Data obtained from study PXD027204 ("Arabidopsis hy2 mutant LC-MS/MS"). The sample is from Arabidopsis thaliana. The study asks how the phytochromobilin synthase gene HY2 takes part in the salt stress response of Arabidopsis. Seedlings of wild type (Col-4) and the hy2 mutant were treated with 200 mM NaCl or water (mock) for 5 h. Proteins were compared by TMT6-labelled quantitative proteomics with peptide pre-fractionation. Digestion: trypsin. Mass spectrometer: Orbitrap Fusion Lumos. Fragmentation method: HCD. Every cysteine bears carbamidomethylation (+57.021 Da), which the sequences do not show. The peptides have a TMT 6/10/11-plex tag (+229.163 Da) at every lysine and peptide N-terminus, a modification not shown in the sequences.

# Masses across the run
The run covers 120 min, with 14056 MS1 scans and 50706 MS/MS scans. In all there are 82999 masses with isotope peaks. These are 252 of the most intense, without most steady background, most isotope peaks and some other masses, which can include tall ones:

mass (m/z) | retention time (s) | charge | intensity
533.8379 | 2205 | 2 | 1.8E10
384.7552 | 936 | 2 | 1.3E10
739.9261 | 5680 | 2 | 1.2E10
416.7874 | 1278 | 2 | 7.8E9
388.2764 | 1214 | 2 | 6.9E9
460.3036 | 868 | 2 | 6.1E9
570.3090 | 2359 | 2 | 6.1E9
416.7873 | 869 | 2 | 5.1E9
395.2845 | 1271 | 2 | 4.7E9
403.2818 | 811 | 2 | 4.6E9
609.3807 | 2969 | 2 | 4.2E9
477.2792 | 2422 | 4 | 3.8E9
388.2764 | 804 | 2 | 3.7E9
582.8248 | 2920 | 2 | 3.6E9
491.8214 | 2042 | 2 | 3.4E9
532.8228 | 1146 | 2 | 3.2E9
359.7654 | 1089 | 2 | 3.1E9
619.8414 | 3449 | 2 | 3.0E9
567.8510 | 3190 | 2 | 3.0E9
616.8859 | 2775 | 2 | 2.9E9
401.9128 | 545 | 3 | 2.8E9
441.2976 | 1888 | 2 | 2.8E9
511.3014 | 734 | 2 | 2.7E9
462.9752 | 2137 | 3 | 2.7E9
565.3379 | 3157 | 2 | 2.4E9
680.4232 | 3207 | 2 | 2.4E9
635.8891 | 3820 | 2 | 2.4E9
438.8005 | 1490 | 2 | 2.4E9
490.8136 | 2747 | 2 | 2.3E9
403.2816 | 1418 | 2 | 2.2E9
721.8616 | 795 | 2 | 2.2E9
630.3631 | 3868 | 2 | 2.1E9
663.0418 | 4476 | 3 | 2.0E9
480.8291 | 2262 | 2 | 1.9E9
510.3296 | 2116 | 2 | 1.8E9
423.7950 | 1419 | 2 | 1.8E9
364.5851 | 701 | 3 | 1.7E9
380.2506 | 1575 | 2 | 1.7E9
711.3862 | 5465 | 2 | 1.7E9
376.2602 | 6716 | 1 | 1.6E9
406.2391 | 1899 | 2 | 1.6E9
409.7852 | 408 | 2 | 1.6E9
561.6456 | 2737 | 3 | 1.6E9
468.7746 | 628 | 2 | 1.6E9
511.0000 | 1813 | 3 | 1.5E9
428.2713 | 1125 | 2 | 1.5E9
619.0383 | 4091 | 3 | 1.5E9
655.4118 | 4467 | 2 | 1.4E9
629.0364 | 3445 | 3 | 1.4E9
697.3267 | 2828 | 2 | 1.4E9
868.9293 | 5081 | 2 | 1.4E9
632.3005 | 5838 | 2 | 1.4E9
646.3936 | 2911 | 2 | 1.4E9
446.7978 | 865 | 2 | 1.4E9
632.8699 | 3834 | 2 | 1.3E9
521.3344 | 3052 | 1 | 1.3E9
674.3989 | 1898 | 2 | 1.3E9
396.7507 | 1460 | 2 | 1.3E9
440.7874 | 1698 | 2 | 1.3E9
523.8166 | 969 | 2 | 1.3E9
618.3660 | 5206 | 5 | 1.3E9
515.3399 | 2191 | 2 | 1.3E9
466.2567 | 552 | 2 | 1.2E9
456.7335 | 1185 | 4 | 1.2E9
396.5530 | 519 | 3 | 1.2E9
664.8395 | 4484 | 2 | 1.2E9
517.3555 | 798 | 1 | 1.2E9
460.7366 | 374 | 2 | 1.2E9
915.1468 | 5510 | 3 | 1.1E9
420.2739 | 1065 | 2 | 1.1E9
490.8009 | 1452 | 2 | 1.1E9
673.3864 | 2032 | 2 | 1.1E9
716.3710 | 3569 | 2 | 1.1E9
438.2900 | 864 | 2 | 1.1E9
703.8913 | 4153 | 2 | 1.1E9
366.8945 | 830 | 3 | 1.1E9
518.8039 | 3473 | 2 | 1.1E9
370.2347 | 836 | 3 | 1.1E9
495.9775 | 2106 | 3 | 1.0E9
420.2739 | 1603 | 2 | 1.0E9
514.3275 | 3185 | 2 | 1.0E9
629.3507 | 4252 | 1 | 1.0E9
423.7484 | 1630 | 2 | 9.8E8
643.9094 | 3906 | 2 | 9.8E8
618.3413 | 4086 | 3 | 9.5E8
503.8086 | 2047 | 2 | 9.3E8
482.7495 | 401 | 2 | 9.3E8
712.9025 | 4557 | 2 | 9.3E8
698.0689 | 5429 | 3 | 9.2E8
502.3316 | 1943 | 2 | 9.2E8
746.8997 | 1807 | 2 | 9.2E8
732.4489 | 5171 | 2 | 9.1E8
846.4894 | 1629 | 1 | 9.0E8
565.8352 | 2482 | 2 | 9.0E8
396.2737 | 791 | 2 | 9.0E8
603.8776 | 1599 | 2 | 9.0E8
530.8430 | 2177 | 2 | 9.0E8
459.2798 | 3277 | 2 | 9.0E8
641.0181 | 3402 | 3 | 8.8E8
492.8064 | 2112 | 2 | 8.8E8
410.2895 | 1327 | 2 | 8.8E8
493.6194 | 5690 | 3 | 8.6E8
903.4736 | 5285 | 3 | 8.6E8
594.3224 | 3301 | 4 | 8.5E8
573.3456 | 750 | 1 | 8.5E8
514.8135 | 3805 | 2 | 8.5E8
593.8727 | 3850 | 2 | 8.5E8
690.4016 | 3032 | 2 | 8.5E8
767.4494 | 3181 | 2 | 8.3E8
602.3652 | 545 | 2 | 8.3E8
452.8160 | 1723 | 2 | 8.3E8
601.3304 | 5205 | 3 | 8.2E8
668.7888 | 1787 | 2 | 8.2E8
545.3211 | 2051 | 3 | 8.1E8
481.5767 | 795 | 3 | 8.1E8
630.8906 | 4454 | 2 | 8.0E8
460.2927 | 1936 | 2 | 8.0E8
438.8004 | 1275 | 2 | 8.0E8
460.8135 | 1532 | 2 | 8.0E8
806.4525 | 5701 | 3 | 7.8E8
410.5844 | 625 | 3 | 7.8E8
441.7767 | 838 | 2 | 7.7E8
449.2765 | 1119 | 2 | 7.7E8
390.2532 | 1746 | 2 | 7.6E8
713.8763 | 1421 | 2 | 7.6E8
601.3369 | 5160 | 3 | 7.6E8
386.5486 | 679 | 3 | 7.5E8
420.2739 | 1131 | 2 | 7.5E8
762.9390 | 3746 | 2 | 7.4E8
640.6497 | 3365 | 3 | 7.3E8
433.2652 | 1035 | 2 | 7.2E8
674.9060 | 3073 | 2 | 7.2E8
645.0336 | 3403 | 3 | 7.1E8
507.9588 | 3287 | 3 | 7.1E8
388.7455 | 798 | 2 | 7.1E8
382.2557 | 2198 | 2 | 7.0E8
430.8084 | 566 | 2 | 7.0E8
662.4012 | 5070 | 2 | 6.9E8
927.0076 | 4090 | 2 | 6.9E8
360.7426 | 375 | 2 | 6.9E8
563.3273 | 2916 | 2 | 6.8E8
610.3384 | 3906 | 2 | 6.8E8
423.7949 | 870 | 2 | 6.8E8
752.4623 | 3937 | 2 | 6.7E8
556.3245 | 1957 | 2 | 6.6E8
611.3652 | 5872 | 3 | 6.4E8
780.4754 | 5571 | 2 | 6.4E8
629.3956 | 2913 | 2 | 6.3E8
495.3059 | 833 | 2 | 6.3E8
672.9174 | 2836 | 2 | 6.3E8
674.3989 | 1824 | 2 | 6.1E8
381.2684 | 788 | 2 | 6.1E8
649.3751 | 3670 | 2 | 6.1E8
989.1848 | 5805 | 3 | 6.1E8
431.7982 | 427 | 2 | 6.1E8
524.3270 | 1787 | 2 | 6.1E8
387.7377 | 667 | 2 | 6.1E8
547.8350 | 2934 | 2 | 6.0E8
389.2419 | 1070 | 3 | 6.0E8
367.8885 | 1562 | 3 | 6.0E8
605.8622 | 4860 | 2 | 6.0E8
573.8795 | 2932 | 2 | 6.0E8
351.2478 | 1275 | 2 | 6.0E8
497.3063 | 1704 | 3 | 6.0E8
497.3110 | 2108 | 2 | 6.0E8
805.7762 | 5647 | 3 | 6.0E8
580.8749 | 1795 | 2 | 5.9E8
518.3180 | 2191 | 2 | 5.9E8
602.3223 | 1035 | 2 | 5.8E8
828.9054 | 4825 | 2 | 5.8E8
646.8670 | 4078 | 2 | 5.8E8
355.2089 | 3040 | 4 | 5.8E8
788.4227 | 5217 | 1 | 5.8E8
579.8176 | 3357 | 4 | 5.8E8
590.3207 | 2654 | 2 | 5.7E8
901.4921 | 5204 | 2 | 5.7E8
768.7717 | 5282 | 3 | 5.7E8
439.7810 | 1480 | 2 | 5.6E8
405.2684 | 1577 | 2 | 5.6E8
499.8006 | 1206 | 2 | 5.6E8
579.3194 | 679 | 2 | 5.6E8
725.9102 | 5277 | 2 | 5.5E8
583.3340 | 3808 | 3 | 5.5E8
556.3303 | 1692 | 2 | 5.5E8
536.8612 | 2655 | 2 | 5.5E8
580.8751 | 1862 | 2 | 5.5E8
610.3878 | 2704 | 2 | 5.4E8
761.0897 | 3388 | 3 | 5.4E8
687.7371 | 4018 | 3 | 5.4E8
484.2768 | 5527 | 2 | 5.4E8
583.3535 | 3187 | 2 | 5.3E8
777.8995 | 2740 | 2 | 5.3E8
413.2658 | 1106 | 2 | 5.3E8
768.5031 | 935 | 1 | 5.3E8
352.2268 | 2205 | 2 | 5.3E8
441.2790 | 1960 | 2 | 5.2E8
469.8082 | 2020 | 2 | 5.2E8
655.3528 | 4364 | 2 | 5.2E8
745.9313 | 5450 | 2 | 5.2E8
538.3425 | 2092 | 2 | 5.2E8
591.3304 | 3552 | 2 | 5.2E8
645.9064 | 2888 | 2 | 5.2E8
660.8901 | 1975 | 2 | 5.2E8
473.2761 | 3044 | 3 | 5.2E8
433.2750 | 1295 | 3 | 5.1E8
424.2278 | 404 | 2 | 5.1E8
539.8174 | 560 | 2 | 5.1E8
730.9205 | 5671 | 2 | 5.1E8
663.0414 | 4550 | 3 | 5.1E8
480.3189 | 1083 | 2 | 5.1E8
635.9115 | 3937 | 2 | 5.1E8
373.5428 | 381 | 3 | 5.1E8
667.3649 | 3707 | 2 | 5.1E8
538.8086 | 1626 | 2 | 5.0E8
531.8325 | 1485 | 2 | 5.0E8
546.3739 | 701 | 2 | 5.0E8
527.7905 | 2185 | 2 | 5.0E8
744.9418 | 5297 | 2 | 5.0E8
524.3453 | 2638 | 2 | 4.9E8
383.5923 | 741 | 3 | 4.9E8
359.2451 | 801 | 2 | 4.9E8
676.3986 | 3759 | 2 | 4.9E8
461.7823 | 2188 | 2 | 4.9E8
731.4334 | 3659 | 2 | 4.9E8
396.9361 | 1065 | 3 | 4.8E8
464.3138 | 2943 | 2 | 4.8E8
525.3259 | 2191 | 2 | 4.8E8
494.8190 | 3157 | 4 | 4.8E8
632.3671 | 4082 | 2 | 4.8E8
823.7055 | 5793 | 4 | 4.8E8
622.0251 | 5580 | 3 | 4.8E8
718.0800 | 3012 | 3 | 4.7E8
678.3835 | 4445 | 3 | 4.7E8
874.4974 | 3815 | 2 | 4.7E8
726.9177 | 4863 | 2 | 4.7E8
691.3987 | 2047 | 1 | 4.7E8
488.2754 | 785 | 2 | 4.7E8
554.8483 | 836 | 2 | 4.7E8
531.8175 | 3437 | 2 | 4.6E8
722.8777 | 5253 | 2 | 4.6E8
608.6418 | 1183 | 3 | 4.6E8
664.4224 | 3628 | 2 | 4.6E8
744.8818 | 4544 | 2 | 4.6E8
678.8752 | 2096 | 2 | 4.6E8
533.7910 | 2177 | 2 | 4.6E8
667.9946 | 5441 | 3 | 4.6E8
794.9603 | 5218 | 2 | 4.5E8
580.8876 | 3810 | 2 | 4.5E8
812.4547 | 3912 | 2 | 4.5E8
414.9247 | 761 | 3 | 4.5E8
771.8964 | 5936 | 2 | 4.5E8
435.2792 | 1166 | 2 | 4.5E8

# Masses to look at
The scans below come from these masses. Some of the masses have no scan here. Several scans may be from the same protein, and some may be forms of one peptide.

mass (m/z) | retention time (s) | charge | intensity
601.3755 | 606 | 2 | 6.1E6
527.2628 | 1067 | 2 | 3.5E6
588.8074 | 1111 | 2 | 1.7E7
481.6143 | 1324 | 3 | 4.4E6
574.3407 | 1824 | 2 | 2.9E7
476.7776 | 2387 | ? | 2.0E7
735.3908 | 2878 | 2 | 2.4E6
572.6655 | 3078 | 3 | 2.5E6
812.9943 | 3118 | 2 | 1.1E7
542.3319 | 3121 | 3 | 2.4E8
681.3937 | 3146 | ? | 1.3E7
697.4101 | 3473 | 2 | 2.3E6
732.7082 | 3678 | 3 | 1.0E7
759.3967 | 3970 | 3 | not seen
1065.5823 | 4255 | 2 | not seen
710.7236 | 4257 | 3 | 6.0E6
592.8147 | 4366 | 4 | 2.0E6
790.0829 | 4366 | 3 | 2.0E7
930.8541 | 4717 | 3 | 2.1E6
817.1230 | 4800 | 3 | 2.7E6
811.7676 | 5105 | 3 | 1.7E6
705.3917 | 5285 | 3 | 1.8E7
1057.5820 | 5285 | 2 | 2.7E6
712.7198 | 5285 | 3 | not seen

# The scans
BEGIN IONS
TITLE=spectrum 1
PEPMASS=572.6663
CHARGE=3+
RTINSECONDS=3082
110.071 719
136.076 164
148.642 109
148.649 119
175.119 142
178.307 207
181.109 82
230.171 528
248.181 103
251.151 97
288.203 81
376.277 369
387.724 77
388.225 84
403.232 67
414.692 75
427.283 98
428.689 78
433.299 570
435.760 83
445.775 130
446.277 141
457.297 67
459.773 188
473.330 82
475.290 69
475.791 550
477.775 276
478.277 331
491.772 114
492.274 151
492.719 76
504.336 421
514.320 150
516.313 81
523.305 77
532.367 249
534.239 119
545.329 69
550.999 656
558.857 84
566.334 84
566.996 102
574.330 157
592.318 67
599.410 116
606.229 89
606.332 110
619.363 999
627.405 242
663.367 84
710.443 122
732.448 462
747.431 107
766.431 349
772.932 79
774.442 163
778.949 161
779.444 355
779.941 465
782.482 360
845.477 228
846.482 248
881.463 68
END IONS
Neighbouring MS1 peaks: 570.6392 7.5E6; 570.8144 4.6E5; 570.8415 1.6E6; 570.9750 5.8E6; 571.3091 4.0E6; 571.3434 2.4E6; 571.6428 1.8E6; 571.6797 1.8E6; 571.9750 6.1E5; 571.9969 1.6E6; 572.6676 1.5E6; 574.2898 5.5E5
Ranked matches: unidentified
Part of the spectrum fits: NIGIM[+15.9949]AHIDAGK, charge 3, m/z 572.00; its peaks: 376.277 (y1+); 433.299 (y2+); 457.297 (b2+); 504.336 (y3+); 514.320 (b3+); 619.363 (y4+); 627.405 (b4+); 732.448 (y5+); 774.442 (b5+); 845.477 (b6+)

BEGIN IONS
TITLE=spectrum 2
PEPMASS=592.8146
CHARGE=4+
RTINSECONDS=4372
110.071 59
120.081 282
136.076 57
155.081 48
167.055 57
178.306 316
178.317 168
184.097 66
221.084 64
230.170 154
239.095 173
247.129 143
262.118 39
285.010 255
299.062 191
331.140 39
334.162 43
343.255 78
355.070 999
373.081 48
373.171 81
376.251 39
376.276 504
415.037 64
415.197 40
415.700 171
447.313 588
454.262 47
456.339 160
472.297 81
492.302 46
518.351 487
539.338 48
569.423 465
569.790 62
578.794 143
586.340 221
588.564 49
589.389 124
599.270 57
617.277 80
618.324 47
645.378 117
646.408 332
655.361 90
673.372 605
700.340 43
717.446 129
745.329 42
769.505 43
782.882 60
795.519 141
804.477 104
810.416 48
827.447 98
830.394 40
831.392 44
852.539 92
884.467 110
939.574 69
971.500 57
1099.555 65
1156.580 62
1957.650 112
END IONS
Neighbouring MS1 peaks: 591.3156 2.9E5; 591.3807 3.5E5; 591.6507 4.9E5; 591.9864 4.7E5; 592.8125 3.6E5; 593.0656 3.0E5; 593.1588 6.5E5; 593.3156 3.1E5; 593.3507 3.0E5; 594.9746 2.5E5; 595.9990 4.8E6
Ranked matches: {"LENSPGGSQGFNFSAGAAAK": 0.99}
From: NAD(P)-binding domain-containing protein (C24_LOCUS6187, A0A5S9WTS3)
Marked peaks: 120.081 (F immonium); 155.081 (internal PG); 230.170 (whole tag); 262.118 (internal FN); 343.255 (b1+); 376.276 (y1+); 447.313 (y2+); 472.297 (b2+); 518.351 (y3+); 586.340 (b3+); 589.389 (y4+); 645.378 (a4+); 646.408 (y5+); 655.361 (b4-H2O+); 673.372 (b4+); 717.446 (y6+); 804.477 (y7+); 810.416 (b6-NH3+); 827.447 (b6+); 884.467 (b7+); 971.500 (b8+); 1099.555 (b9+); 1156.580 (b10+)

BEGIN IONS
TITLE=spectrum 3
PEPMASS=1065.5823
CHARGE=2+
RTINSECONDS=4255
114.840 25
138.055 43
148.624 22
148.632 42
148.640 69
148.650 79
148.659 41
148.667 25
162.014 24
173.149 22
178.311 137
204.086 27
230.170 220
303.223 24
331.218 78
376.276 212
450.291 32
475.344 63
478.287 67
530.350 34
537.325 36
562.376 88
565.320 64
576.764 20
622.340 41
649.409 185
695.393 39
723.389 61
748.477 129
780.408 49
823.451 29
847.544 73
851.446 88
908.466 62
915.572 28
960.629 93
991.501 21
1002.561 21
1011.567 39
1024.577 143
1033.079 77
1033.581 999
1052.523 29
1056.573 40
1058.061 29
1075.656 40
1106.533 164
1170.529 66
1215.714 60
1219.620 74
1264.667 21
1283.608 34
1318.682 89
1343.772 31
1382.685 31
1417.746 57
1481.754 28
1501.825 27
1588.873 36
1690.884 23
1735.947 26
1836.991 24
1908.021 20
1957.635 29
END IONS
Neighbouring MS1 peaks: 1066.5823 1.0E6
Ranked matches: {"TFSGTGAGM[+15.9949]DIVVSSVK": 0.99}
From: 2-isopropylmalate synthase 1, chloroplastic (IPMS1, Q9LPR4) (or a close relative)
Marked peaks: 230.170 (whole tag); 303.223 (a1+); 331.218 (b1+); 376.276 (y1+); 450.291 (a2+); 475.344 (y2+); 478.287 (b2+); 537.325 (a3+); 562.376 (y3+); 565.320 (b3+); 622.340 (b4+); 649.409 (y4+); 695.393 (a5+); 723.389 (b5+); 748.477 (y5+); 780.408 (b6+); 823.451 (a7+); 847.544 (y6+); 851.446 (b7+); 908.466 (b8+); 960.629 (y7+); 991.501 (b9-CH4SO+); 1033.581 (prec-CH4SO++); 1056.573 (prec-H2O++); 1075.656 (y8+); 1106.533 (b10-CH4SO+); 1170.529 (b10+); 1215.714 (y10-CH4SO+); 1219.620 (b11-CH4SO+); 1283.608 (b11+); 1318.682 (b12-CH4SO+); 1343.772 (y12-CH4SO+); 1382.685 (b12+); 1417.746 (b13-CH4SO+); 1481.754 (b13+); 1588.873 (y15-CH4SO+); 1690.884 (b16-CH4SO+); 1735.947 (y16-CH4SO+)

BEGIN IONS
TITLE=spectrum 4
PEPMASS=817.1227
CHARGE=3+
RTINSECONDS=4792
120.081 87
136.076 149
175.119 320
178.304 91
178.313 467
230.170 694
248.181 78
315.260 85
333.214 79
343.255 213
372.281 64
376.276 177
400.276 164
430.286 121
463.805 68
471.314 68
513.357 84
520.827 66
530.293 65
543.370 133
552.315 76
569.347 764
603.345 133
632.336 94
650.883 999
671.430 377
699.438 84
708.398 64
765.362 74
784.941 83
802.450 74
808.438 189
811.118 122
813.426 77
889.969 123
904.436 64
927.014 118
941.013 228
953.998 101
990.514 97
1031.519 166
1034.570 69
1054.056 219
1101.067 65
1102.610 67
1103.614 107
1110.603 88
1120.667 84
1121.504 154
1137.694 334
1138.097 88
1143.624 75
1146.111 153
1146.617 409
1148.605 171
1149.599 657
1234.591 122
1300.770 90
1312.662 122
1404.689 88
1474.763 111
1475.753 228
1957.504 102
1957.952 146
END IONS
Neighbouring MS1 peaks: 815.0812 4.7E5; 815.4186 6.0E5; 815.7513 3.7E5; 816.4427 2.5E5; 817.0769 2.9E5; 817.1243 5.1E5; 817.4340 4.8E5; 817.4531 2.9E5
Ranked matches: {"LSLQFSEDYPNKPPTVR": 0.99}
From: Ubiquitin-conjugating enzyme E2 2 (UBC2, P42745) (or a close relative)
Marked peaks: 120.081 (F immonium); 136.076 (Y immonium); 175.119 (y1+); 230.170 (whole tag); 315.260 (a1+); 343.255 (b1+); 430.286 (b2+); 463.805 (y6++); 520.827 (y7++); 543.370 (b3+); 552.315 (y5-NH3+); 569.347 (y5+); 650.883 (y9++); 671.430 (b4+); 708.398 (y10++); 811.118 (prec-H2O+++); 889.969 (y13++); 941.013 (b12++); 953.998 (y14++); 1034.570 (b7+); 1054.056 (y16++); 1120.667 (y8-NH3+); 1137.694 (y8+); 1149.599 (b8+); 1300.770 (y9+); 1312.662 (b9+)
Probable co-eluting peptide: GILWCGDVTVER, charge 2, m/z 817.44; its peaks: 400.276 (b2+); 513.357 (b3+); 603.345 (y5+); 699.438 (b4+); 1031.519 (b7+); 1121.504 (y9+); 1234.591 (y10+)

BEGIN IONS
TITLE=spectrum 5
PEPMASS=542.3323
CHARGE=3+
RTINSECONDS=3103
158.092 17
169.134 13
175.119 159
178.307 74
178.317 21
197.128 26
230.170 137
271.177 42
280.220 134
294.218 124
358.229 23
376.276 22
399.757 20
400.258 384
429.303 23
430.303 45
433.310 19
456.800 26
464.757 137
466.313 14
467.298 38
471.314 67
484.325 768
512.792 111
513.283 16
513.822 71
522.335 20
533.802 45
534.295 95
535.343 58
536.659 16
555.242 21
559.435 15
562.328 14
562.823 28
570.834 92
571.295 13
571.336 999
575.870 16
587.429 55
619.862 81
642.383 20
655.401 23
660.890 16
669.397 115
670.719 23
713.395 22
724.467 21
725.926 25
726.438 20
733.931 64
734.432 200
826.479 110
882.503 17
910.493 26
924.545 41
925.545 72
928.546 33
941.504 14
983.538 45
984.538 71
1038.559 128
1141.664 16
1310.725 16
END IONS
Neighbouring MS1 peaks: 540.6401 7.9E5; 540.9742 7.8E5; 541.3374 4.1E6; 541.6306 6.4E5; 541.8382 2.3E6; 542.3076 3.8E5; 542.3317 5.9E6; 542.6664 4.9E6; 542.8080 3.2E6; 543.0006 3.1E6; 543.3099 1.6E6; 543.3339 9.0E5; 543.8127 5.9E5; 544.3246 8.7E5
Ranked matches: {"KPDLNDPVLR": 0.99}
From: Cytochrome b6-f complex subunit 4 (petD, P56774)
Marked peaks: 158.092 (y1-NH3+); 169.134 (internal PV-CO); 175.119 (y1+); 197.128 (internal PV); 230.170 (whole tag); 271.177 (y2-NH3+); 294.218 (b1++); 400.258 (b3++); 456.800 (b4++); 466.313 (y4-H2O+); 467.298 (y4-NH3+); 484.325 (y4+); 513.822 (b5++); 536.659 (prec-NH3+++); 555.242 (internal PDLND); 559.435 (a1+); 562.328 (b6-H2O++); 562.823 (b6-NH3++); 571.336 (b6++); 587.429 (b1+); 619.862 (b7++); 669.397 (b8++); 713.395 (y6+); 826.479 (y7+); 941.504 (y8+); 1038.559 (y9+); 1141.664 (b6+)

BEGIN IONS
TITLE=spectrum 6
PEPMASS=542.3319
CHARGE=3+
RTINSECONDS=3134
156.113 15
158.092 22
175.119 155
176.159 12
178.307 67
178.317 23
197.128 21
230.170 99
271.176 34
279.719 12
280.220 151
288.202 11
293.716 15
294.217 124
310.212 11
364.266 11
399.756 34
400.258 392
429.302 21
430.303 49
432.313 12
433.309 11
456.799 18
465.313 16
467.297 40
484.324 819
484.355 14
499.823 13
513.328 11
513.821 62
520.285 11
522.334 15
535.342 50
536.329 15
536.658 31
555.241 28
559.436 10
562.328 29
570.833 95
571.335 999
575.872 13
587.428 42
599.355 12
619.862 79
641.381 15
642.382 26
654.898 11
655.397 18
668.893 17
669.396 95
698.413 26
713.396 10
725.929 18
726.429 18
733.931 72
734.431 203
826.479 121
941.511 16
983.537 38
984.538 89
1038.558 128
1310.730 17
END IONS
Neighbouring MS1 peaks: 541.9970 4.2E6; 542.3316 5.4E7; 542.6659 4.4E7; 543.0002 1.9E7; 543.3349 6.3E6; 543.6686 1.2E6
The same precursor as scan 5. The peaks in common include that scan's b7++, b8++, y1+, y4+, y6+, y7+, y8+ and y9+.
Ranked matches: {"KPDLNDPVLR": 0.99}
From: Cytochrome b6-f complex subunit 4 (petD, P56774)
Marked peaks: 158.092 (y1-NH3+); 175.119 (y1+); 197.128 (internal PV); 230.170 (whole tag); 271.176 (y2-NH3+); 288.202 (y2+); 294.217 (b1++); 310.212 (internal PVL); 400.258 (b3++); 456.799 (b4++); 467.297 (y4-NH3+); 484.324 (y4+); 513.821 (b5++); 536.329 (prec-H2O+++); 536.658 (prec-NH3+++); 555.241 (internal PDLND); 559.436 (a1+); 562.328 (b6-H2O++); 571.335 (b6++); 587.428 (b1+); 599.355 (y5+); 619.862 (b7++); 669.396 (b8++); 713.396 (y6+); 826.479 (y7+); 941.511 (y8+); 1038.558 (y9+)

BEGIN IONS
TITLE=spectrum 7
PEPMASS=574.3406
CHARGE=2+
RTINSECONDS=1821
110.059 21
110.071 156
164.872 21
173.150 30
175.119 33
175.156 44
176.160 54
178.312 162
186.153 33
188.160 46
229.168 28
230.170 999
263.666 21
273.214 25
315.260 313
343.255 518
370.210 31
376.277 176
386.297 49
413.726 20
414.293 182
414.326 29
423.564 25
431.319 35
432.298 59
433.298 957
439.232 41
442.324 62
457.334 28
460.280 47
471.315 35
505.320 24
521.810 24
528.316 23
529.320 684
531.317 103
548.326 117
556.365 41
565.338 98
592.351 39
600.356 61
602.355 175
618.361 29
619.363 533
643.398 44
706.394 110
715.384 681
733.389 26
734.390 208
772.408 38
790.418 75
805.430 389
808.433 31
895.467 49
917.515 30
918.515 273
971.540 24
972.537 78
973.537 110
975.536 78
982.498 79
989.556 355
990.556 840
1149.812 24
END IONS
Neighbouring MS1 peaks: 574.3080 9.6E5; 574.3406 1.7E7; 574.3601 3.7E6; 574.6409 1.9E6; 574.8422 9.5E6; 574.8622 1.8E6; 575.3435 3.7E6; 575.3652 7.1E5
Ranked matches: {"LADADGK": 0.99}
From: 2-isopropylmalate synthase 1, chloroplastic (IPMS1, Q9LPR4)
Marked peaks: 230.170 (whole tag); 315.260 (a1+); 343.255 (b1+); 376.277 (y1+); 386.297 (a2+); 414.293 (b2+); 433.298 (y2+); 529.320 (b3+); 548.326 (y3+); 565.338 (prec-H2O++); 600.356 (b4+); 619.363 (y4+); 715.384 (b5+); 734.390 (y5+); 772.408 (b6+); 805.430 (y6+)

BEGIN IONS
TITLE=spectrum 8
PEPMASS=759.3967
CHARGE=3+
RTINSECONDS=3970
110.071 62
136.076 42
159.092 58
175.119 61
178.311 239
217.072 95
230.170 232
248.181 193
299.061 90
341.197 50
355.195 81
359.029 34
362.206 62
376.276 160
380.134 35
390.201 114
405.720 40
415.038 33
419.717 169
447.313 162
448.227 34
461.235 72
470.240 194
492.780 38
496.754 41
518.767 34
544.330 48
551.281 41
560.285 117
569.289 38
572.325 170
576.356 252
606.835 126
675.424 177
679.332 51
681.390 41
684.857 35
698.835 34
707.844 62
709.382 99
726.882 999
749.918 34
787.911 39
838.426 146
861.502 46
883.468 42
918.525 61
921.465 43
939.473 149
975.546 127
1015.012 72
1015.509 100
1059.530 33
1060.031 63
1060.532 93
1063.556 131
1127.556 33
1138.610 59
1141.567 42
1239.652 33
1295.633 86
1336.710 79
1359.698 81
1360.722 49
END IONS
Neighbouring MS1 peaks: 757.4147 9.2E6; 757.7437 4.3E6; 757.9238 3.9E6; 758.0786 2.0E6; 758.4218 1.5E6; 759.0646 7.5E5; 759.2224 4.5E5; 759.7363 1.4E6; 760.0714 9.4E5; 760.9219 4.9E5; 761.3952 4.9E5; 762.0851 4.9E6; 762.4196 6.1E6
Ranked matches: {"DNLHETPTYGGWVEAK as its M+1 isotope": 0.99}
From: tRNA uridine 5-carboxymethylaminomethyl modification enzyme C-terminal subdomain domain-containing protein (AXX17_At2g08580, A0A178VS88)
Marked peaks: 110.071 (H immonium); 136.076 (Y immonium); 159.092 (W immonium); 230.170 (whole tag); 355.195 (b4++); 376.276 (y1+); 419.717 (b5++); 447.313 (y2+); 461.235 (b6-H2O++); 470.240 (b6++); 518.767 (b7++); 544.330 (a3+); 560.285 (b8-H2O++); 569.289 (b8++); 572.325 (b3+); 576.356 (y3+); 675.424 (y4+); 679.332 (b10++); 681.390 (a4+); 698.835 (b11-H2O++); 707.844 (b11++); 709.382 (b4+); 838.426 (b5+); 861.502 (y5+); 918.525 (y6+); 921.465 (b6-H2O+); 939.473 (b6+); 975.546 (y7+); 1138.610 (y8+); 1239.652 (y9+); 1336.710 (y10+)

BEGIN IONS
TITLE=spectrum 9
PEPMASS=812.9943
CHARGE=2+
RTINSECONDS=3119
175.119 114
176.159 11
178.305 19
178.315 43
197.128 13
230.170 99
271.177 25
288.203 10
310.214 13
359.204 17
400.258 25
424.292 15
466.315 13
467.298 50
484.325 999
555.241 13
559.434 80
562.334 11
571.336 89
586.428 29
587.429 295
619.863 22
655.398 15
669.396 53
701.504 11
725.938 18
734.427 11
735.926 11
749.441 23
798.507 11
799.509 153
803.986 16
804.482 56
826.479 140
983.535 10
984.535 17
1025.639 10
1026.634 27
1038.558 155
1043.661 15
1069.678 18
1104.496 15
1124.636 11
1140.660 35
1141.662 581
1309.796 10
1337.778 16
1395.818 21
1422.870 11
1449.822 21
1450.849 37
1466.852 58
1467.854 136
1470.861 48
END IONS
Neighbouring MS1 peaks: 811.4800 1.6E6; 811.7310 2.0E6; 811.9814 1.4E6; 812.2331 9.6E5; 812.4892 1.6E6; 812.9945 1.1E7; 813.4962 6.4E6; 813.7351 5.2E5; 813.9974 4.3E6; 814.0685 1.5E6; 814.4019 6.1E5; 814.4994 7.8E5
The same neutral mass as scan 6, at another charge and at about the same time. Shared peaks include that scan's b6++, b7++, b8++, y1+, y2+, y4+, y7+ and y9+.
Ranked matches: {"KPDLNDPVLR": 0.99}
From: Cytochrome b6-f complex subunit 4 (petD, P56774)
Marked peaks: 175.119 (y1+); 197.128 (internal PV); 230.170 (whole tag); 271.177 (y2-NH3+); 288.203 (y2+); 310.214 (internal PVL); 466.315 (y4-H2O+); 467.298 (y4-NH3+); 484.325 (y4+); 555.241 (internal PDLND); 559.434 (a1+); 562.334 (b6-H2O++); 571.336 (b6++); 587.429 (b1+); 619.863 (b7++); 669.396 (b8++); 725.938 (b9++); 799.509 (b3+); 803.986 (prec-H2O++); 804.482 (prec-NH3++); 826.479 (y7+); 1026.634 (b5+); 1038.558 (y9+); 1124.636 (b6-NH3+); 1141.662 (b6+); 1309.796 (a8+); 1337.778 (b8+)

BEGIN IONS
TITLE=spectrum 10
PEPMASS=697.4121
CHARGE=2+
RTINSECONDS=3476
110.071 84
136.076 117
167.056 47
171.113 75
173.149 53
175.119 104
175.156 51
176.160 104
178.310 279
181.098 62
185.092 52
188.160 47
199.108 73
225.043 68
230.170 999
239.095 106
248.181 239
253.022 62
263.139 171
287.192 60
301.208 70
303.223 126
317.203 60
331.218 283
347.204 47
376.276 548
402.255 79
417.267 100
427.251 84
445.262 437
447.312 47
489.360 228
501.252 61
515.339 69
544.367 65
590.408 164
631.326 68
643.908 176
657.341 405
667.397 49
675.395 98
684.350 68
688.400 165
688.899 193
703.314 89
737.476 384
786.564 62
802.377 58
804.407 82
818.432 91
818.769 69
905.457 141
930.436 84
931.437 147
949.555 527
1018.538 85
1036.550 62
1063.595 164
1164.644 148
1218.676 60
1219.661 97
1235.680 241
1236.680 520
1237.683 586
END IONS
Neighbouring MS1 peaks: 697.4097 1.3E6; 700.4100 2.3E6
Ranked matches: {"TNPDFTLK": 0.99}
From: Casein kinase 1-like protein 5 (CKL5, Q9ZUP4)
Marked peaks: 230.170 (whole tag); 303.223 (a1+); 331.218 (b1+); 376.276 (y1+); 417.267 (a2+); 427.251 (b2-H2O+); 445.262 (b2+); 489.360 (y2+); 590.408 (y3+); 657.341 (b4+); 688.400 (prec-H2O++); 688.899 (prec-NH3++); 737.476 (y4+); 804.407 (b5+); 905.457 (b6+); 949.555 (y6+); 1018.538 (b7+); 1063.595 (y7+)

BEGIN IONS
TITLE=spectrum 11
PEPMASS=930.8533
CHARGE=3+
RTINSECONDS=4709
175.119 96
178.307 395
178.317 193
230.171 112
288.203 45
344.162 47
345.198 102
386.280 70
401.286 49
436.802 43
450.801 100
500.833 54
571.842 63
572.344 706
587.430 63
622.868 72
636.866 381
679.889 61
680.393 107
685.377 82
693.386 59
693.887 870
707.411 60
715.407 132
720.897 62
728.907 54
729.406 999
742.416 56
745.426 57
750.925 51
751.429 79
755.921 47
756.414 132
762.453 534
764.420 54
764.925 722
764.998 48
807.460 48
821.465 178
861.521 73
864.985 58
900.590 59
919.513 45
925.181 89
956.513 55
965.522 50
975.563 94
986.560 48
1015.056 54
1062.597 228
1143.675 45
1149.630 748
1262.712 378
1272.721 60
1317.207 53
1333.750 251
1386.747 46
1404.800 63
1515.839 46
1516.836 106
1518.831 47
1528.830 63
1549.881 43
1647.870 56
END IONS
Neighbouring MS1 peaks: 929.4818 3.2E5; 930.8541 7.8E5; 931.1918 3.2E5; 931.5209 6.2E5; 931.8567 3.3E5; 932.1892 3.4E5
Ranked matches: {"KLAEQDENAAISSNVPYTIIR": 0.99}
From: NAD(P)-binding domain-containing protein (C24_LOCUS6187, A0A5S9WTS3)
Marked peaks: 175.119 (y1+); 230.171 (whole tag); 288.203 (y2+); 386.280 (b3++); 401.286 (y3+); 450.801 (b4++); 572.344 (b6++); 587.430 (b1+); 636.866 (b7++); 685.377 (b8-NH3++); 693.887 (b8++); 720.897 (b9-NH3++); 729.406 (b9++); 745.426 (y6-NH3+); 755.921 (b10-H2O++); 756.414 (b10-NH3++); 762.453 (y6+); 764.925 (b10++); 821.465 (b11++); 861.521 (y7+); 864.985 (b12++); 900.590 (b4+); 925.181 (prec-NH3+++); 956.513 (b14-H2O++); 965.522 (b14++); 975.563 (y8+); 1015.056 (b15++); 1062.597 (y9+); 1143.675 (b6+); 1149.630 (y10+); 1262.712 (y11+); 1272.721 (b7+); 1333.750 (y12+); 1404.800 (y13+); 1518.831 (y14+); 1528.830 (b10+); 1647.870 (y15+)

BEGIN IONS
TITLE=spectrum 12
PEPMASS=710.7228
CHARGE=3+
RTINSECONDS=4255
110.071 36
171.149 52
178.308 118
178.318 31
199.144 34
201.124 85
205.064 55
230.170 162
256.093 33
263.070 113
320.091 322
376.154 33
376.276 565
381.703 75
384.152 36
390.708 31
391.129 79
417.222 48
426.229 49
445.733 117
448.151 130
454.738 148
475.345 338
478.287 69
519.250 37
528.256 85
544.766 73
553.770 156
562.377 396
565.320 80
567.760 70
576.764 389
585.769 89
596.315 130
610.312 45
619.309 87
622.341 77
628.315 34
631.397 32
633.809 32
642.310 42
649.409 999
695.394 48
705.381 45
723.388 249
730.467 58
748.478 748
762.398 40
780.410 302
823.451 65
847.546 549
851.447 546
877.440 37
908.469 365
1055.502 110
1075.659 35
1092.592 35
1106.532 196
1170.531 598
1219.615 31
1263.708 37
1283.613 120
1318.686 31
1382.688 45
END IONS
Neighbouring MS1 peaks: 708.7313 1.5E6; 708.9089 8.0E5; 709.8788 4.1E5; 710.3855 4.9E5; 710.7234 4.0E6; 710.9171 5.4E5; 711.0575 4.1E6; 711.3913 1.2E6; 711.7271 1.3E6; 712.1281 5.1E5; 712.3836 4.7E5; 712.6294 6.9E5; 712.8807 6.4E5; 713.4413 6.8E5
The same neutral mass as scan 3, at another charge and at about the same time. The peaks in common include that scan's b12+, y1+, y2+, y3+, y4+, y5+, y6+ and y8+.
Ranked matches: {"TFSGTGAGM[+15.9949]DIVVSSVK": 0.99}
From: 2-isopropylmalate synthase 1, chloroplastic (IPMS1, Q9LPR4) (or a close relative)
Marked peaks: 171.149 (internal VV-CO); 199.144 (internal VV); 205.064 (internal GM[+15.9949]); 230.170 (whole tag); 263.070 (internal M[+15.9949]D); 320.091 (internal GM[+15.9949]D); 376.154 (internal M[+15.9949]DI); 376.276 (y1+); 391.129 (internal AGM[+15.9949]D); 475.345 (y2+); 478.287 (b2+); 562.377 (y3+); 565.320 (b3+); 622.341 (b4+); 631.397 (y4-H2O+); 649.409 (y4+); 695.394 (a5+); 705.381 (b5-H2O+); 723.388 (b5+); 730.467 (y5-H2O+); 748.478 (y5+); 762.398 (b6-H2O+); 780.410 (b6+); 823.451 (a7+); 847.546 (y6+); 851.447 (b7+); 908.469 (b8+); 1055.502 (b9+); 1075.659 (y8+); 1106.532 (b10-CH4SO+); 1170.531 (b10+); 1219.615 (b11-CH4SO+); 1283.613 (b11+); 1318.686 (b12-CH4SO+); 1382.688 (b12+)

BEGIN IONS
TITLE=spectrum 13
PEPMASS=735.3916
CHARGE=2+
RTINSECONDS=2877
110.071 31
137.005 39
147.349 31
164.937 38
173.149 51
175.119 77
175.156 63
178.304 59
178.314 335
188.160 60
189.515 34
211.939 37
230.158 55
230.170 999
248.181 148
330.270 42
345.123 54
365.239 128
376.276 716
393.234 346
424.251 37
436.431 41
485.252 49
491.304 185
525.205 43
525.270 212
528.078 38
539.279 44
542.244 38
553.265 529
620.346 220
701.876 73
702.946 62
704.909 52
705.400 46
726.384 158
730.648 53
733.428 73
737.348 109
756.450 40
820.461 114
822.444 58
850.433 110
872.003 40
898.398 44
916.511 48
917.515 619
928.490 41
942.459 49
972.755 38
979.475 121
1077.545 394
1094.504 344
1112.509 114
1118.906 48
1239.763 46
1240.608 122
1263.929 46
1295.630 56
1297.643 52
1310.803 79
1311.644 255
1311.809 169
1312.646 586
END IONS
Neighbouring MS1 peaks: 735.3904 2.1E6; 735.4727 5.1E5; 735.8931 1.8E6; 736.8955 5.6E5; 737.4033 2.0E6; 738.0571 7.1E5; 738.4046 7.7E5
Ranked matches: {"YCPSIEDK": 0.99}
From: tRNA uridine 5-carboxymethylaminomethyl modification enzyme C-terminal subdomain domain-containing protein (AXX17_At2g08580, A0A178VS88)
Marked peaks: 230.170 (whole tag); 345.123 (internal CPS); 365.239 (a1+); 376.276 (y1+); 393.234 (b1+); 491.304 (y2+); 525.270 (a2+); 539.279 (y7++); 542.244 (internal PSIED); 553.265 (b2+); 620.346 (y3+); 726.384 (prec-H2O++); 733.428 (y4+); 737.348 (b4+); 820.461 (y5+); 822.444 (a5+); 850.433 (b5+); 917.515 (y6+); 979.475 (b6+); 1077.545 (y7+); 1094.504 (b7+)

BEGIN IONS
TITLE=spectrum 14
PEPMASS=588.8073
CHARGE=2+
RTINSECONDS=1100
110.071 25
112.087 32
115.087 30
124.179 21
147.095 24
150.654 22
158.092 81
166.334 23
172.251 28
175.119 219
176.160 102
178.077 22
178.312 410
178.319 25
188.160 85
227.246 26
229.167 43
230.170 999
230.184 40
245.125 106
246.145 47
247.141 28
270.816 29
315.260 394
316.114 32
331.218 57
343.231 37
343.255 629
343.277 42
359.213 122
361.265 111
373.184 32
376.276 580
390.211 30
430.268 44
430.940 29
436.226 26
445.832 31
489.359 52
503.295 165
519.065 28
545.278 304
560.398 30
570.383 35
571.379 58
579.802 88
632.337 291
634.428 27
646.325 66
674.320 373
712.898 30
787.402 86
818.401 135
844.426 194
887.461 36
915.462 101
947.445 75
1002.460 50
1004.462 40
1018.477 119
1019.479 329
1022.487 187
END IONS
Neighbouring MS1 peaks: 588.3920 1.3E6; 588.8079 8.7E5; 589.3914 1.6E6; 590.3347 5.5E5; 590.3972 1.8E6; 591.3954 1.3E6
Ranked matches: {"EADEIGASR": 0.99}
From: Protein KAKU4 (KAKU4, Q949W6)
Marked peaks: 112.087 (R-NH3 immonium); 158.092 (y1-NH3+); 175.119 (y1+); 230.170 (whole tag); 245.125 (y2-NH3+); 316.114 (internal ADE); 331.218 (a1+); 359.213 (b1+); 373.184 (y4-NH3+); 390.211 (y4+); 503.295 (y5+); 545.278 (b3+); 579.802 (prec-H2O++); 632.337 (y6+); 646.325 (a4+); 674.320 (b4+); 787.402 (b5+); 818.401 (y8+); 844.426 (b6+); 915.462 (b7+)

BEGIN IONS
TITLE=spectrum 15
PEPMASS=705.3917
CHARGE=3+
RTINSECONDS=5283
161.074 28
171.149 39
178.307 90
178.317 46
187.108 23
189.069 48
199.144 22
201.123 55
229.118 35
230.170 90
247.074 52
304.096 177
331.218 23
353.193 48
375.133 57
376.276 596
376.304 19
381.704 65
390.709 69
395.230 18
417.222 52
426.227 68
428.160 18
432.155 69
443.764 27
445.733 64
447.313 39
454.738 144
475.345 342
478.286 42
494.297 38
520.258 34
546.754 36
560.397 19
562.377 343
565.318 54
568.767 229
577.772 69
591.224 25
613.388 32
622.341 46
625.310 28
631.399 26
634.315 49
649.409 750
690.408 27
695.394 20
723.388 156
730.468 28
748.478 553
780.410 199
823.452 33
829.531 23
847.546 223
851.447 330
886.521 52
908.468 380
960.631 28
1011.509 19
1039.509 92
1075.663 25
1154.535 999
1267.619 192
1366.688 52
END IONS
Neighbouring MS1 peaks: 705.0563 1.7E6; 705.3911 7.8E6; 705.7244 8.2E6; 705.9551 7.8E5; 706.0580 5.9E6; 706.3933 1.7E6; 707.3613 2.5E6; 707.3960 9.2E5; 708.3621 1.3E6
Relative to scan 12, the neutral mass is about 15.99 Da lighter. Shared peaks include scan 12's b8+, y1+, y2+, y3+, y4+, y5+, y6+ and y8+. Shifted by that mass: scan 12's b9+ to 1039.509, b10+ to 1154.535, b11+ to 1267.619, b12+ to 1366.688.
Ranked matches: {"TFSGTGAGMDIVVSSVK": 0.99}
From: 2-isopropylmalate synthase 1, chloroplastic (IPMS1, Q9LPR4) (or a close relative)
Marked peaks: 161.074 (internal GM-CO); 171.149 (internal VV-CO); 187.108 (internal VS); 189.069 (internal GM); 199.144 (internal VV); 201.123 (internal DI-CO); 229.118 (internal DI); 230.170 (whole tag); 247.074 (internal MD); 304.096 (internal GMD); 331.218 (b1+); 375.133 (internal AGMD); 376.276 (y1+); 475.345 (y2+); 478.286 (b2+); 562.377 (y3+); 565.318 (b3+); 622.341 (b4+); 631.399 (y4-H2O+); 649.409 (y4+); 695.394 (a5+); 723.388 (b5+); 730.468 (y5-H2O+); 748.478 (y5+); 780.410 (b6+); 823.452 (a7+); 829.531 (y6-H2O+); 847.546 (y6+); 851.447 (b7+); 908.468 (b8+); 960.631 (y7+); 1011.509 (a9+); 1039.509 (b9+); 1075.663 (y8+); 1154.535 (b10+); 1267.619 (b11+); 1366.688 (b12+)

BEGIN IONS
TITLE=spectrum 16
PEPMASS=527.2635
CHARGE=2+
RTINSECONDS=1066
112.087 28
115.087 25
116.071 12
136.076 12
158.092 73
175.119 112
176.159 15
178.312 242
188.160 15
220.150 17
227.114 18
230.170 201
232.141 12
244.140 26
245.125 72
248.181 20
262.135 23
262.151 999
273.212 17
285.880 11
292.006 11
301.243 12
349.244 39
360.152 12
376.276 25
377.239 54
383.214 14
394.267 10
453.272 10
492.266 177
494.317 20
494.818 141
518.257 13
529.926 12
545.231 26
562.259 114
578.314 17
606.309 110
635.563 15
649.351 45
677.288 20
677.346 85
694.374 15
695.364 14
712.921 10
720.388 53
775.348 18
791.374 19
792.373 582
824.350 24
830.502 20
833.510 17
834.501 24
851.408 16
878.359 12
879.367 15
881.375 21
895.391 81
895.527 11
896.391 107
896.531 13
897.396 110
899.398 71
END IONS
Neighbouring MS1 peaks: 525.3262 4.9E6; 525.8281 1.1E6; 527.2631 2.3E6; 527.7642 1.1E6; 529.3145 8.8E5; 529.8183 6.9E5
Ranked matches: {"FDNADSR": 0.99}
From: tRNA uridine 5-carboxymethylaminomethyl modification enzyme C-terminal subdomain domain-containing protein (AXX17_At2g08580, A0A178VS88)
Marked peaks: 112.087 (R-NH3 immonium); 158.092 (y1-NH3+); 175.119 (y1+); 230.170 (whole tag); 244.140 (y2-H2O+); 245.125 (y2-NH3+); 262.151 (y2+); 349.244 (a1+); 360.152 (y3-NH3+); 377.239 (b1+); 492.266 (b2+); 518.257 (prec-H2O++); 545.231 (y5-NH3+); 562.259 (y5+); 578.314 (a3+); 606.309 (b3+); 649.351 (a4+); 677.288 (y6+); 677.346 (b4+); 775.348 (b5-NH3+); 792.373 (b5+)

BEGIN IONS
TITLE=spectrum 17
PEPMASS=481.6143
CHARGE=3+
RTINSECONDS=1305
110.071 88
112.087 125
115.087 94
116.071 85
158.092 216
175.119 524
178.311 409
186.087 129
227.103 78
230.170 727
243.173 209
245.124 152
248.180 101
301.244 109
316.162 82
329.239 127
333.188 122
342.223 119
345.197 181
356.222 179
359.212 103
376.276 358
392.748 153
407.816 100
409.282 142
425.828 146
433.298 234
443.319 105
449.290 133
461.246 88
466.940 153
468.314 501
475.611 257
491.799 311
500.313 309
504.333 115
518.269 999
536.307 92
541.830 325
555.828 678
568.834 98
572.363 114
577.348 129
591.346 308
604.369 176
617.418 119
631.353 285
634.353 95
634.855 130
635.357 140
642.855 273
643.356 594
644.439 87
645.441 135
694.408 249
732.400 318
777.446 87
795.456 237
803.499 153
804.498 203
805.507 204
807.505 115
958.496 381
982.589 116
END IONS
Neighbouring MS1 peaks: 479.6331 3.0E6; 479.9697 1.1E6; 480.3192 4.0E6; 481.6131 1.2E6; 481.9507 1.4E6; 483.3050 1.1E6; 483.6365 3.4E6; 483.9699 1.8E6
Ranked matches: {"VRPETIGQASR": 0.99}
From: tRNA uridine 5-carboxymethylaminomethyl modification enzyme C-terminal subdomain domain-containing protein (AXX17_At2g08580, A0A178VS88)
Marked peaks: 112.087 (R-NH3 immonium); 158.092 (y1-NH3+); 175.119 (y1+); 186.087 (internal GQ); 227.103 (internal PE); 230.170 (whole tag); 243.173 (b2++); 245.124 (y2-NH3+); 301.244 (a1+); 316.162 (y3-NH3+); 329.239 (b1+); 333.188 (y3+); 356.222 (b4++); 461.246 (y4+); 468.314 (b2-NH3+); 475.611 (prec-H2O+++); 491.799 (b7++); 518.269 (y5+); 555.828 (b8++); 591.346 (b9++); 631.353 (y6+); 694.408 (b4-NH3+); 732.400 (y7+); 795.456 (b5-NH3+); 958.496 (y9+); 982.589 (b7+)

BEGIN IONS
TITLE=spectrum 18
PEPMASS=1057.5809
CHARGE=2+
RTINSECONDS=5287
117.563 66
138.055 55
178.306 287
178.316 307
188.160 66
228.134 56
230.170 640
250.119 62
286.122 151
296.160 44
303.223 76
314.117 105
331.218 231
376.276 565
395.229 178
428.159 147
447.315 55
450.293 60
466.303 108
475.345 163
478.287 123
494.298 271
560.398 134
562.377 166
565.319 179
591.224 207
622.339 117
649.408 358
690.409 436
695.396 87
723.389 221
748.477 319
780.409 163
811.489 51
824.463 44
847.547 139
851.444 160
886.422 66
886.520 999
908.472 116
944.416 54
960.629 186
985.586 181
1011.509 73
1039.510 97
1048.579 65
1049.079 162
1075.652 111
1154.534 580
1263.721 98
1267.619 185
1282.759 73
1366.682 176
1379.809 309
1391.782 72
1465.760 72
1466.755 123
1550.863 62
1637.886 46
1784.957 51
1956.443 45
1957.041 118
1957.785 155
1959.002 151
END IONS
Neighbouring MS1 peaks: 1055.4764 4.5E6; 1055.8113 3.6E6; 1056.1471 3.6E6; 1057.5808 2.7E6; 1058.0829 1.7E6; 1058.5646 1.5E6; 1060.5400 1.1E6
The same neutral mass as scan 15, at another charge and at about the same time. Recurring here: scan 15's y1+, y2+, y3+, y4+, y5+, y6+, y7+ and y8+.
Ranked matches: {"TFSGTGAGMDIVVSSVK": 0.99}
From: 2-isopropylmalate synthase 1, chloroplastic (IPMS1, Q9LPR4) (or a close relative)
Marked peaks: 230.170 (whole tag); 303.223 (a1+); 331.218 (b1+); 376.276 (y1+); 450.293 (a2+); 475.345 (y2+); 478.287 (b2+); 562.377 (y3+); 565.319 (b3+); 622.339 (b4+); 649.408 (y4+); 695.396 (a5+); 723.389 (b5+); 748.477 (y5+); 780.409 (b6+); 847.547 (y6+); 851.444 (b7+); 908.472 (b8+); 960.629 (y7+); 1011.509 (a9+); 1039.510 (b9+); 1048.579 (prec-H2O++); 1075.652 (y8+); 1154.534 (b10+); 1263.721 (y10+); 1267.619 (b11+); 1366.682 (b12+); 1391.782 (y12+); 1465.760 (b13+); 1466.755 (b13+ M+1)

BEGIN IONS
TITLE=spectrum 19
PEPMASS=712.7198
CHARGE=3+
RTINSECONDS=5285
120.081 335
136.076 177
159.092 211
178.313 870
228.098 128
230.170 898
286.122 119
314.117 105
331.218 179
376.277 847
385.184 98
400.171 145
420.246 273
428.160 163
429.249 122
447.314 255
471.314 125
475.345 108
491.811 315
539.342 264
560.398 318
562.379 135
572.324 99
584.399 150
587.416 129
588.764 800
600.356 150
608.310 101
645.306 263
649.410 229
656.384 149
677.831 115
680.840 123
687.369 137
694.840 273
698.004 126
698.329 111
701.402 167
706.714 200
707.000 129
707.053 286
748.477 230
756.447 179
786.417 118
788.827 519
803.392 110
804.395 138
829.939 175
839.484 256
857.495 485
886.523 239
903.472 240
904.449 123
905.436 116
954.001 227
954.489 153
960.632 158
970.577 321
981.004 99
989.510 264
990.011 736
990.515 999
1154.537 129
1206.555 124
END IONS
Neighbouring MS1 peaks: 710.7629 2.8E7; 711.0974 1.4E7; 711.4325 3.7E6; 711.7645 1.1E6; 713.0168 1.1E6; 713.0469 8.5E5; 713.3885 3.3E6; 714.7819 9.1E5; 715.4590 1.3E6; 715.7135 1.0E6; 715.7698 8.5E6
Compared with scan 15, this peptide measures about 21.98 Da heavier. The peaks in common include scan 15's b1+, y1+, y2+, y3+, y4+, y5+ and y7+.
Ranked matches: {"TFSGTGAGMDIVVSSVK and a sodium ion in place of a proton (+21.982 Da), position not fixed by the fragments": 0.90}
From: 2-isopropylmalate synthase 1, chloroplastic (IPMS1, Q9LPR4) (or a close relative)
Marked peaks: 120.081 (F immonium); 230.170 (whole tag); 331.218 (b1+); 376.277 (y1+); 475.345 (y2+); 562.379 (y3+); 649.410 (y4+); 706.714 (prec-H2O+++); 707.053 (prec-NH3+++); 748.477 (y5+); 786.417 (y14++); 829.939 (y15++); 903.472 (y16++); 960.632 (y7+)

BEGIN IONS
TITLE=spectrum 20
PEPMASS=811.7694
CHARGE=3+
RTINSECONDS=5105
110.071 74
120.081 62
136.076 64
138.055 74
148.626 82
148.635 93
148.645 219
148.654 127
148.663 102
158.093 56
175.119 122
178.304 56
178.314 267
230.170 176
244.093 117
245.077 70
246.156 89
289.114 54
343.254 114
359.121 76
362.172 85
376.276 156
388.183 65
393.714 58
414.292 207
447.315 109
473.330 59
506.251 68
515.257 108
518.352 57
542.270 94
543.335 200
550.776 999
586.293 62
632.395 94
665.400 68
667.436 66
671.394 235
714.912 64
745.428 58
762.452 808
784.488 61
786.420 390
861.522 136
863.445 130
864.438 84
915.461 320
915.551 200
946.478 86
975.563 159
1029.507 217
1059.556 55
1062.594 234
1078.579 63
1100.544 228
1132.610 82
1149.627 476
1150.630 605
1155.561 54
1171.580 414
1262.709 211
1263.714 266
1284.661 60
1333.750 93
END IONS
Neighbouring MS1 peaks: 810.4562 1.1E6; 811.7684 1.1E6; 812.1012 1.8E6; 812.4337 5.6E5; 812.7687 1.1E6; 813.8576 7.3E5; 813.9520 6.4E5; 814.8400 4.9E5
Compared with scan 11, this peptide measures about 357.25 Da lighter. The peaks in common include scan 11's y1+, y6+, y7+, y8+, y9+, y10+, y11+ and y12+. Shifted by that mass: scan 11's b4+ to 543.335 (b3+ here), b6+ to 786.420 (b5+ here), b7+ to 915.461 (b6+ here), b10+ to 1171.580 (b9+ here).
Ranked matches: {"LAEQDENAAISSNVPYTIIR": 0.99}
From: NAD(P)-binding domain-containing protein (C24_LOCUS6187, A0A5S9WTS3)
Marked peaks: 136.076 (Y immonium); 158.093 (y1-NH3+); 175.119 (y1+); 230.170 (whole tag); 244.093 (internal QD); 245.077 (internal DE); 289.114 (internal SSN); 343.254 (b1+); 359.121 (internal DEN); 362.172 (internal PYT); 388.183 (internal SSNV); 414.292 (b2+); 543.335 (b3+); 665.400 (y5+); 671.394 (b4+); 745.428 (y6-NH3+); 762.452 (y6+); 786.420 (b5+); 861.522 (y7+); 915.461 (b6+); 975.563 (y8+); 1029.507 (b7+); 1062.594 (y9+); 1100.544 (b8+); 1132.610 (y10-NH3+); 1149.627 (y10+); 1150.630 (y10+ M+1); 1171.580 (b9+); 1262.709 (y11+); 1263.714 (y11+ M+1); 1284.661 (b10+); 1333.750 (y12+)

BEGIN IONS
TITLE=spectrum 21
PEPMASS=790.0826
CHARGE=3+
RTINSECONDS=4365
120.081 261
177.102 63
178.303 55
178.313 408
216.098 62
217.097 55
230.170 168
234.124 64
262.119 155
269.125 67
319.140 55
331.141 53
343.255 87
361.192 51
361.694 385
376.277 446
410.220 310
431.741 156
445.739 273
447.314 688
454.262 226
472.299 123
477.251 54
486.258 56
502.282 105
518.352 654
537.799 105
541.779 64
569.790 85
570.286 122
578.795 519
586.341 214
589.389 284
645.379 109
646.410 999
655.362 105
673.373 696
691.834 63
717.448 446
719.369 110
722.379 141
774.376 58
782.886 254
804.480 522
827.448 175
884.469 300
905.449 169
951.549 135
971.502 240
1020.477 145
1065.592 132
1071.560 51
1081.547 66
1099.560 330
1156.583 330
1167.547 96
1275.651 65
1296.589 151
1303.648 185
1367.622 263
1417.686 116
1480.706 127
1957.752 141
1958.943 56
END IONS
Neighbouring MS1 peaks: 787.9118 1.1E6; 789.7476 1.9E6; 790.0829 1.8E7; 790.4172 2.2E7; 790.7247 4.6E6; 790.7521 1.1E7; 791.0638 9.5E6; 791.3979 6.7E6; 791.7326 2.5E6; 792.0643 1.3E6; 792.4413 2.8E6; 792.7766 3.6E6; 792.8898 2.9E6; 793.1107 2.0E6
The same neutral mass as scan 2, in a different charge state and at about the same time. The peaks in common include that scan's b10+, y1+, y2+, y3+, y4+, y5+, y6+ and y7+.
Ranked matches: {"LENSPGGSQGFNFSAGAAAK": 0.99}
From: NAD(P)-binding domain-containing protein (C24_LOCUS6187, A0A5S9WTS3)
Marked peaks: 120.081 (F immonium); 216.098 (internal SQ); 230.170 (whole tag); 234.124 (internal FN-CO); 262.119 (internal FN); 319.140 (internal GFN); 343.255 (b1+); 376.277 (y1+); 447.314 (y2+); 472.299 (b2+); 518.352 (y3+); 586.341 (b3+); 589.389 (y4+); 645.379 (a4+); 646.410 (y5+); 655.362 (b4-H2O+); 673.373 (b4+); 717.448 (y6+); 804.480 (y7+); 827.448 (b6+); 884.469 (b7+); 951.549 (y8+); 971.502 (b8+); 1065.592 (y9+); 1071.560 (a9+); 1081.547 (b9-H2O+); 1099.560 (b9+); 1156.583 (b10+); 1275.651 (a11+); 1303.648 (b11+); 1417.686 (b12+)
Probable co-eluting peptide: SHPGNPAIAEFDWTTSGTPR, charge 3, m/z 790.73; its peaks: 454.262 (b2+); 719.369 (y7+); 722.379 (b5+); 905.449 (y8+); 1020.477 (y9+); 1167.547 (y10+); 1296.589 (y11+); 1367.622 (y12+); 1480.706 (y13+)

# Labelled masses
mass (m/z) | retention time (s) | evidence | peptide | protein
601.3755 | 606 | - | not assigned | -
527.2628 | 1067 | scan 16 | FDNADSR | tRNA uridine 5-carboxymethylaminomethyl modification enzyme C-terminal subdomain domain-containing protein (A0A178VS88)
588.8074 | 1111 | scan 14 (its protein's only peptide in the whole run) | EADEIGASR | KAKU4 (rests on one peptide)
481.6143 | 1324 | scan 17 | VRPETIGQASR | tRNA uridine 5-carboxymethylaminomethyl modification enzyme C-terminal subdomain domain-containing protein (A0A178VS88)
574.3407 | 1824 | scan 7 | LADADGK | IPMS1
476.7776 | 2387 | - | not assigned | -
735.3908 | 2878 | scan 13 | YCPSIEDK | tRNA uridine 5-carboxymethylaminomethyl modification enzyme C-terminal subdomain domain-containing protein (A0A178VS88)
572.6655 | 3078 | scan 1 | not assigned | -
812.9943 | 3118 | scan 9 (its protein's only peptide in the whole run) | KPDLNDPVLR | petD (rests on one peptide)
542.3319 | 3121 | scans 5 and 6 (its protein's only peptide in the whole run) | KPDLNDPVLR | petD (rests on one peptide)
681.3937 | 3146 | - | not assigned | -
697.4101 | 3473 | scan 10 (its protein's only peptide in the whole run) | TNPDFTLK | CKL5 (rests on one peptide)
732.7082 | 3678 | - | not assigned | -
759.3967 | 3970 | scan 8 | DNLHETPTYGGWVEAK as its M+1 isotope | tRNA uridine 5-carboxymethylaminomethyl modification enzyme C-terminal subdomain domain-containing protein (A0A178VS88)
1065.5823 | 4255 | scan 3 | TFSGTGAGM[+15.9949]DIVVSSVK | IPMS1 (or a close relative)
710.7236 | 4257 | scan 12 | TFSGTGAGM[+15.9949]DIVVSSVK | IPMS1 (or a close relative)
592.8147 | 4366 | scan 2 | LENSPGGSQGFNFSAGAAAK | NAD(P)-binding domain-containing protein (A0A5S9WTS3)
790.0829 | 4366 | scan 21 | LENSPGGSQGFNFSAGAAAK | NAD(P)-binding domain-containing protein (A0A5S9WTS3)
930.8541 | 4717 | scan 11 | KLAEQDENAAISSNVPYTIIR | NAD(P)-binding domain-containing protein (A0A5S9WTS3)
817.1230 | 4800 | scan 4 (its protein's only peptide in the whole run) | LSLQFSEDYPNKPPTVR | UBC2 (or a close relative) (rests on one peptide)
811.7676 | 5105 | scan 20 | LAEQDENAAISSNVPYTIIR | NAD(P)-binding domain-containing protein (A0A5S9WTS3)
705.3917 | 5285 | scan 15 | TFSGTGAGMDIVVSSVK | IPMS1 (or a close relative)
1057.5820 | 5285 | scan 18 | TFSGTGAGMDIVVSSVK | IPMS1 (or a close relative)
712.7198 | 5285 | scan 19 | TFSGTGAGMDIVVSSVK + a sodium ion in place of a proton (+21.982 Da) (site open) | IPMS1 (or a close relative)

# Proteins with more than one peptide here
- Scans 2, 11, 20 and 21: 3 peptides of NAD(P)-binding domain-containing protein (C24_LOCUS6187, A0A5S9WTS3). These scans cover residues 251-271 and 275-294 of its 347 residues.
- Scans 3, 7, 12, 15, 18 and 19: 2 peptides of 2-isopropylmalate synthase 1, chloroplastic (IPMS1, Q9LPR4). These scans cover residues 509-515 and 586-602 of its 631 residues. 1 of the peptides could also come from a close relative.
- Scans 8, 13, 16 and 17: 4 peptides of tRNA uridine 5-carboxymethylaminomethyl modification enzyme C-terminal subdomain domain-containing protein (AXX17_At2g08580, A0A178VS88). These scans cover residues 723-738, 742-749, 907-913 and 1059-1069 of its 1122 residues.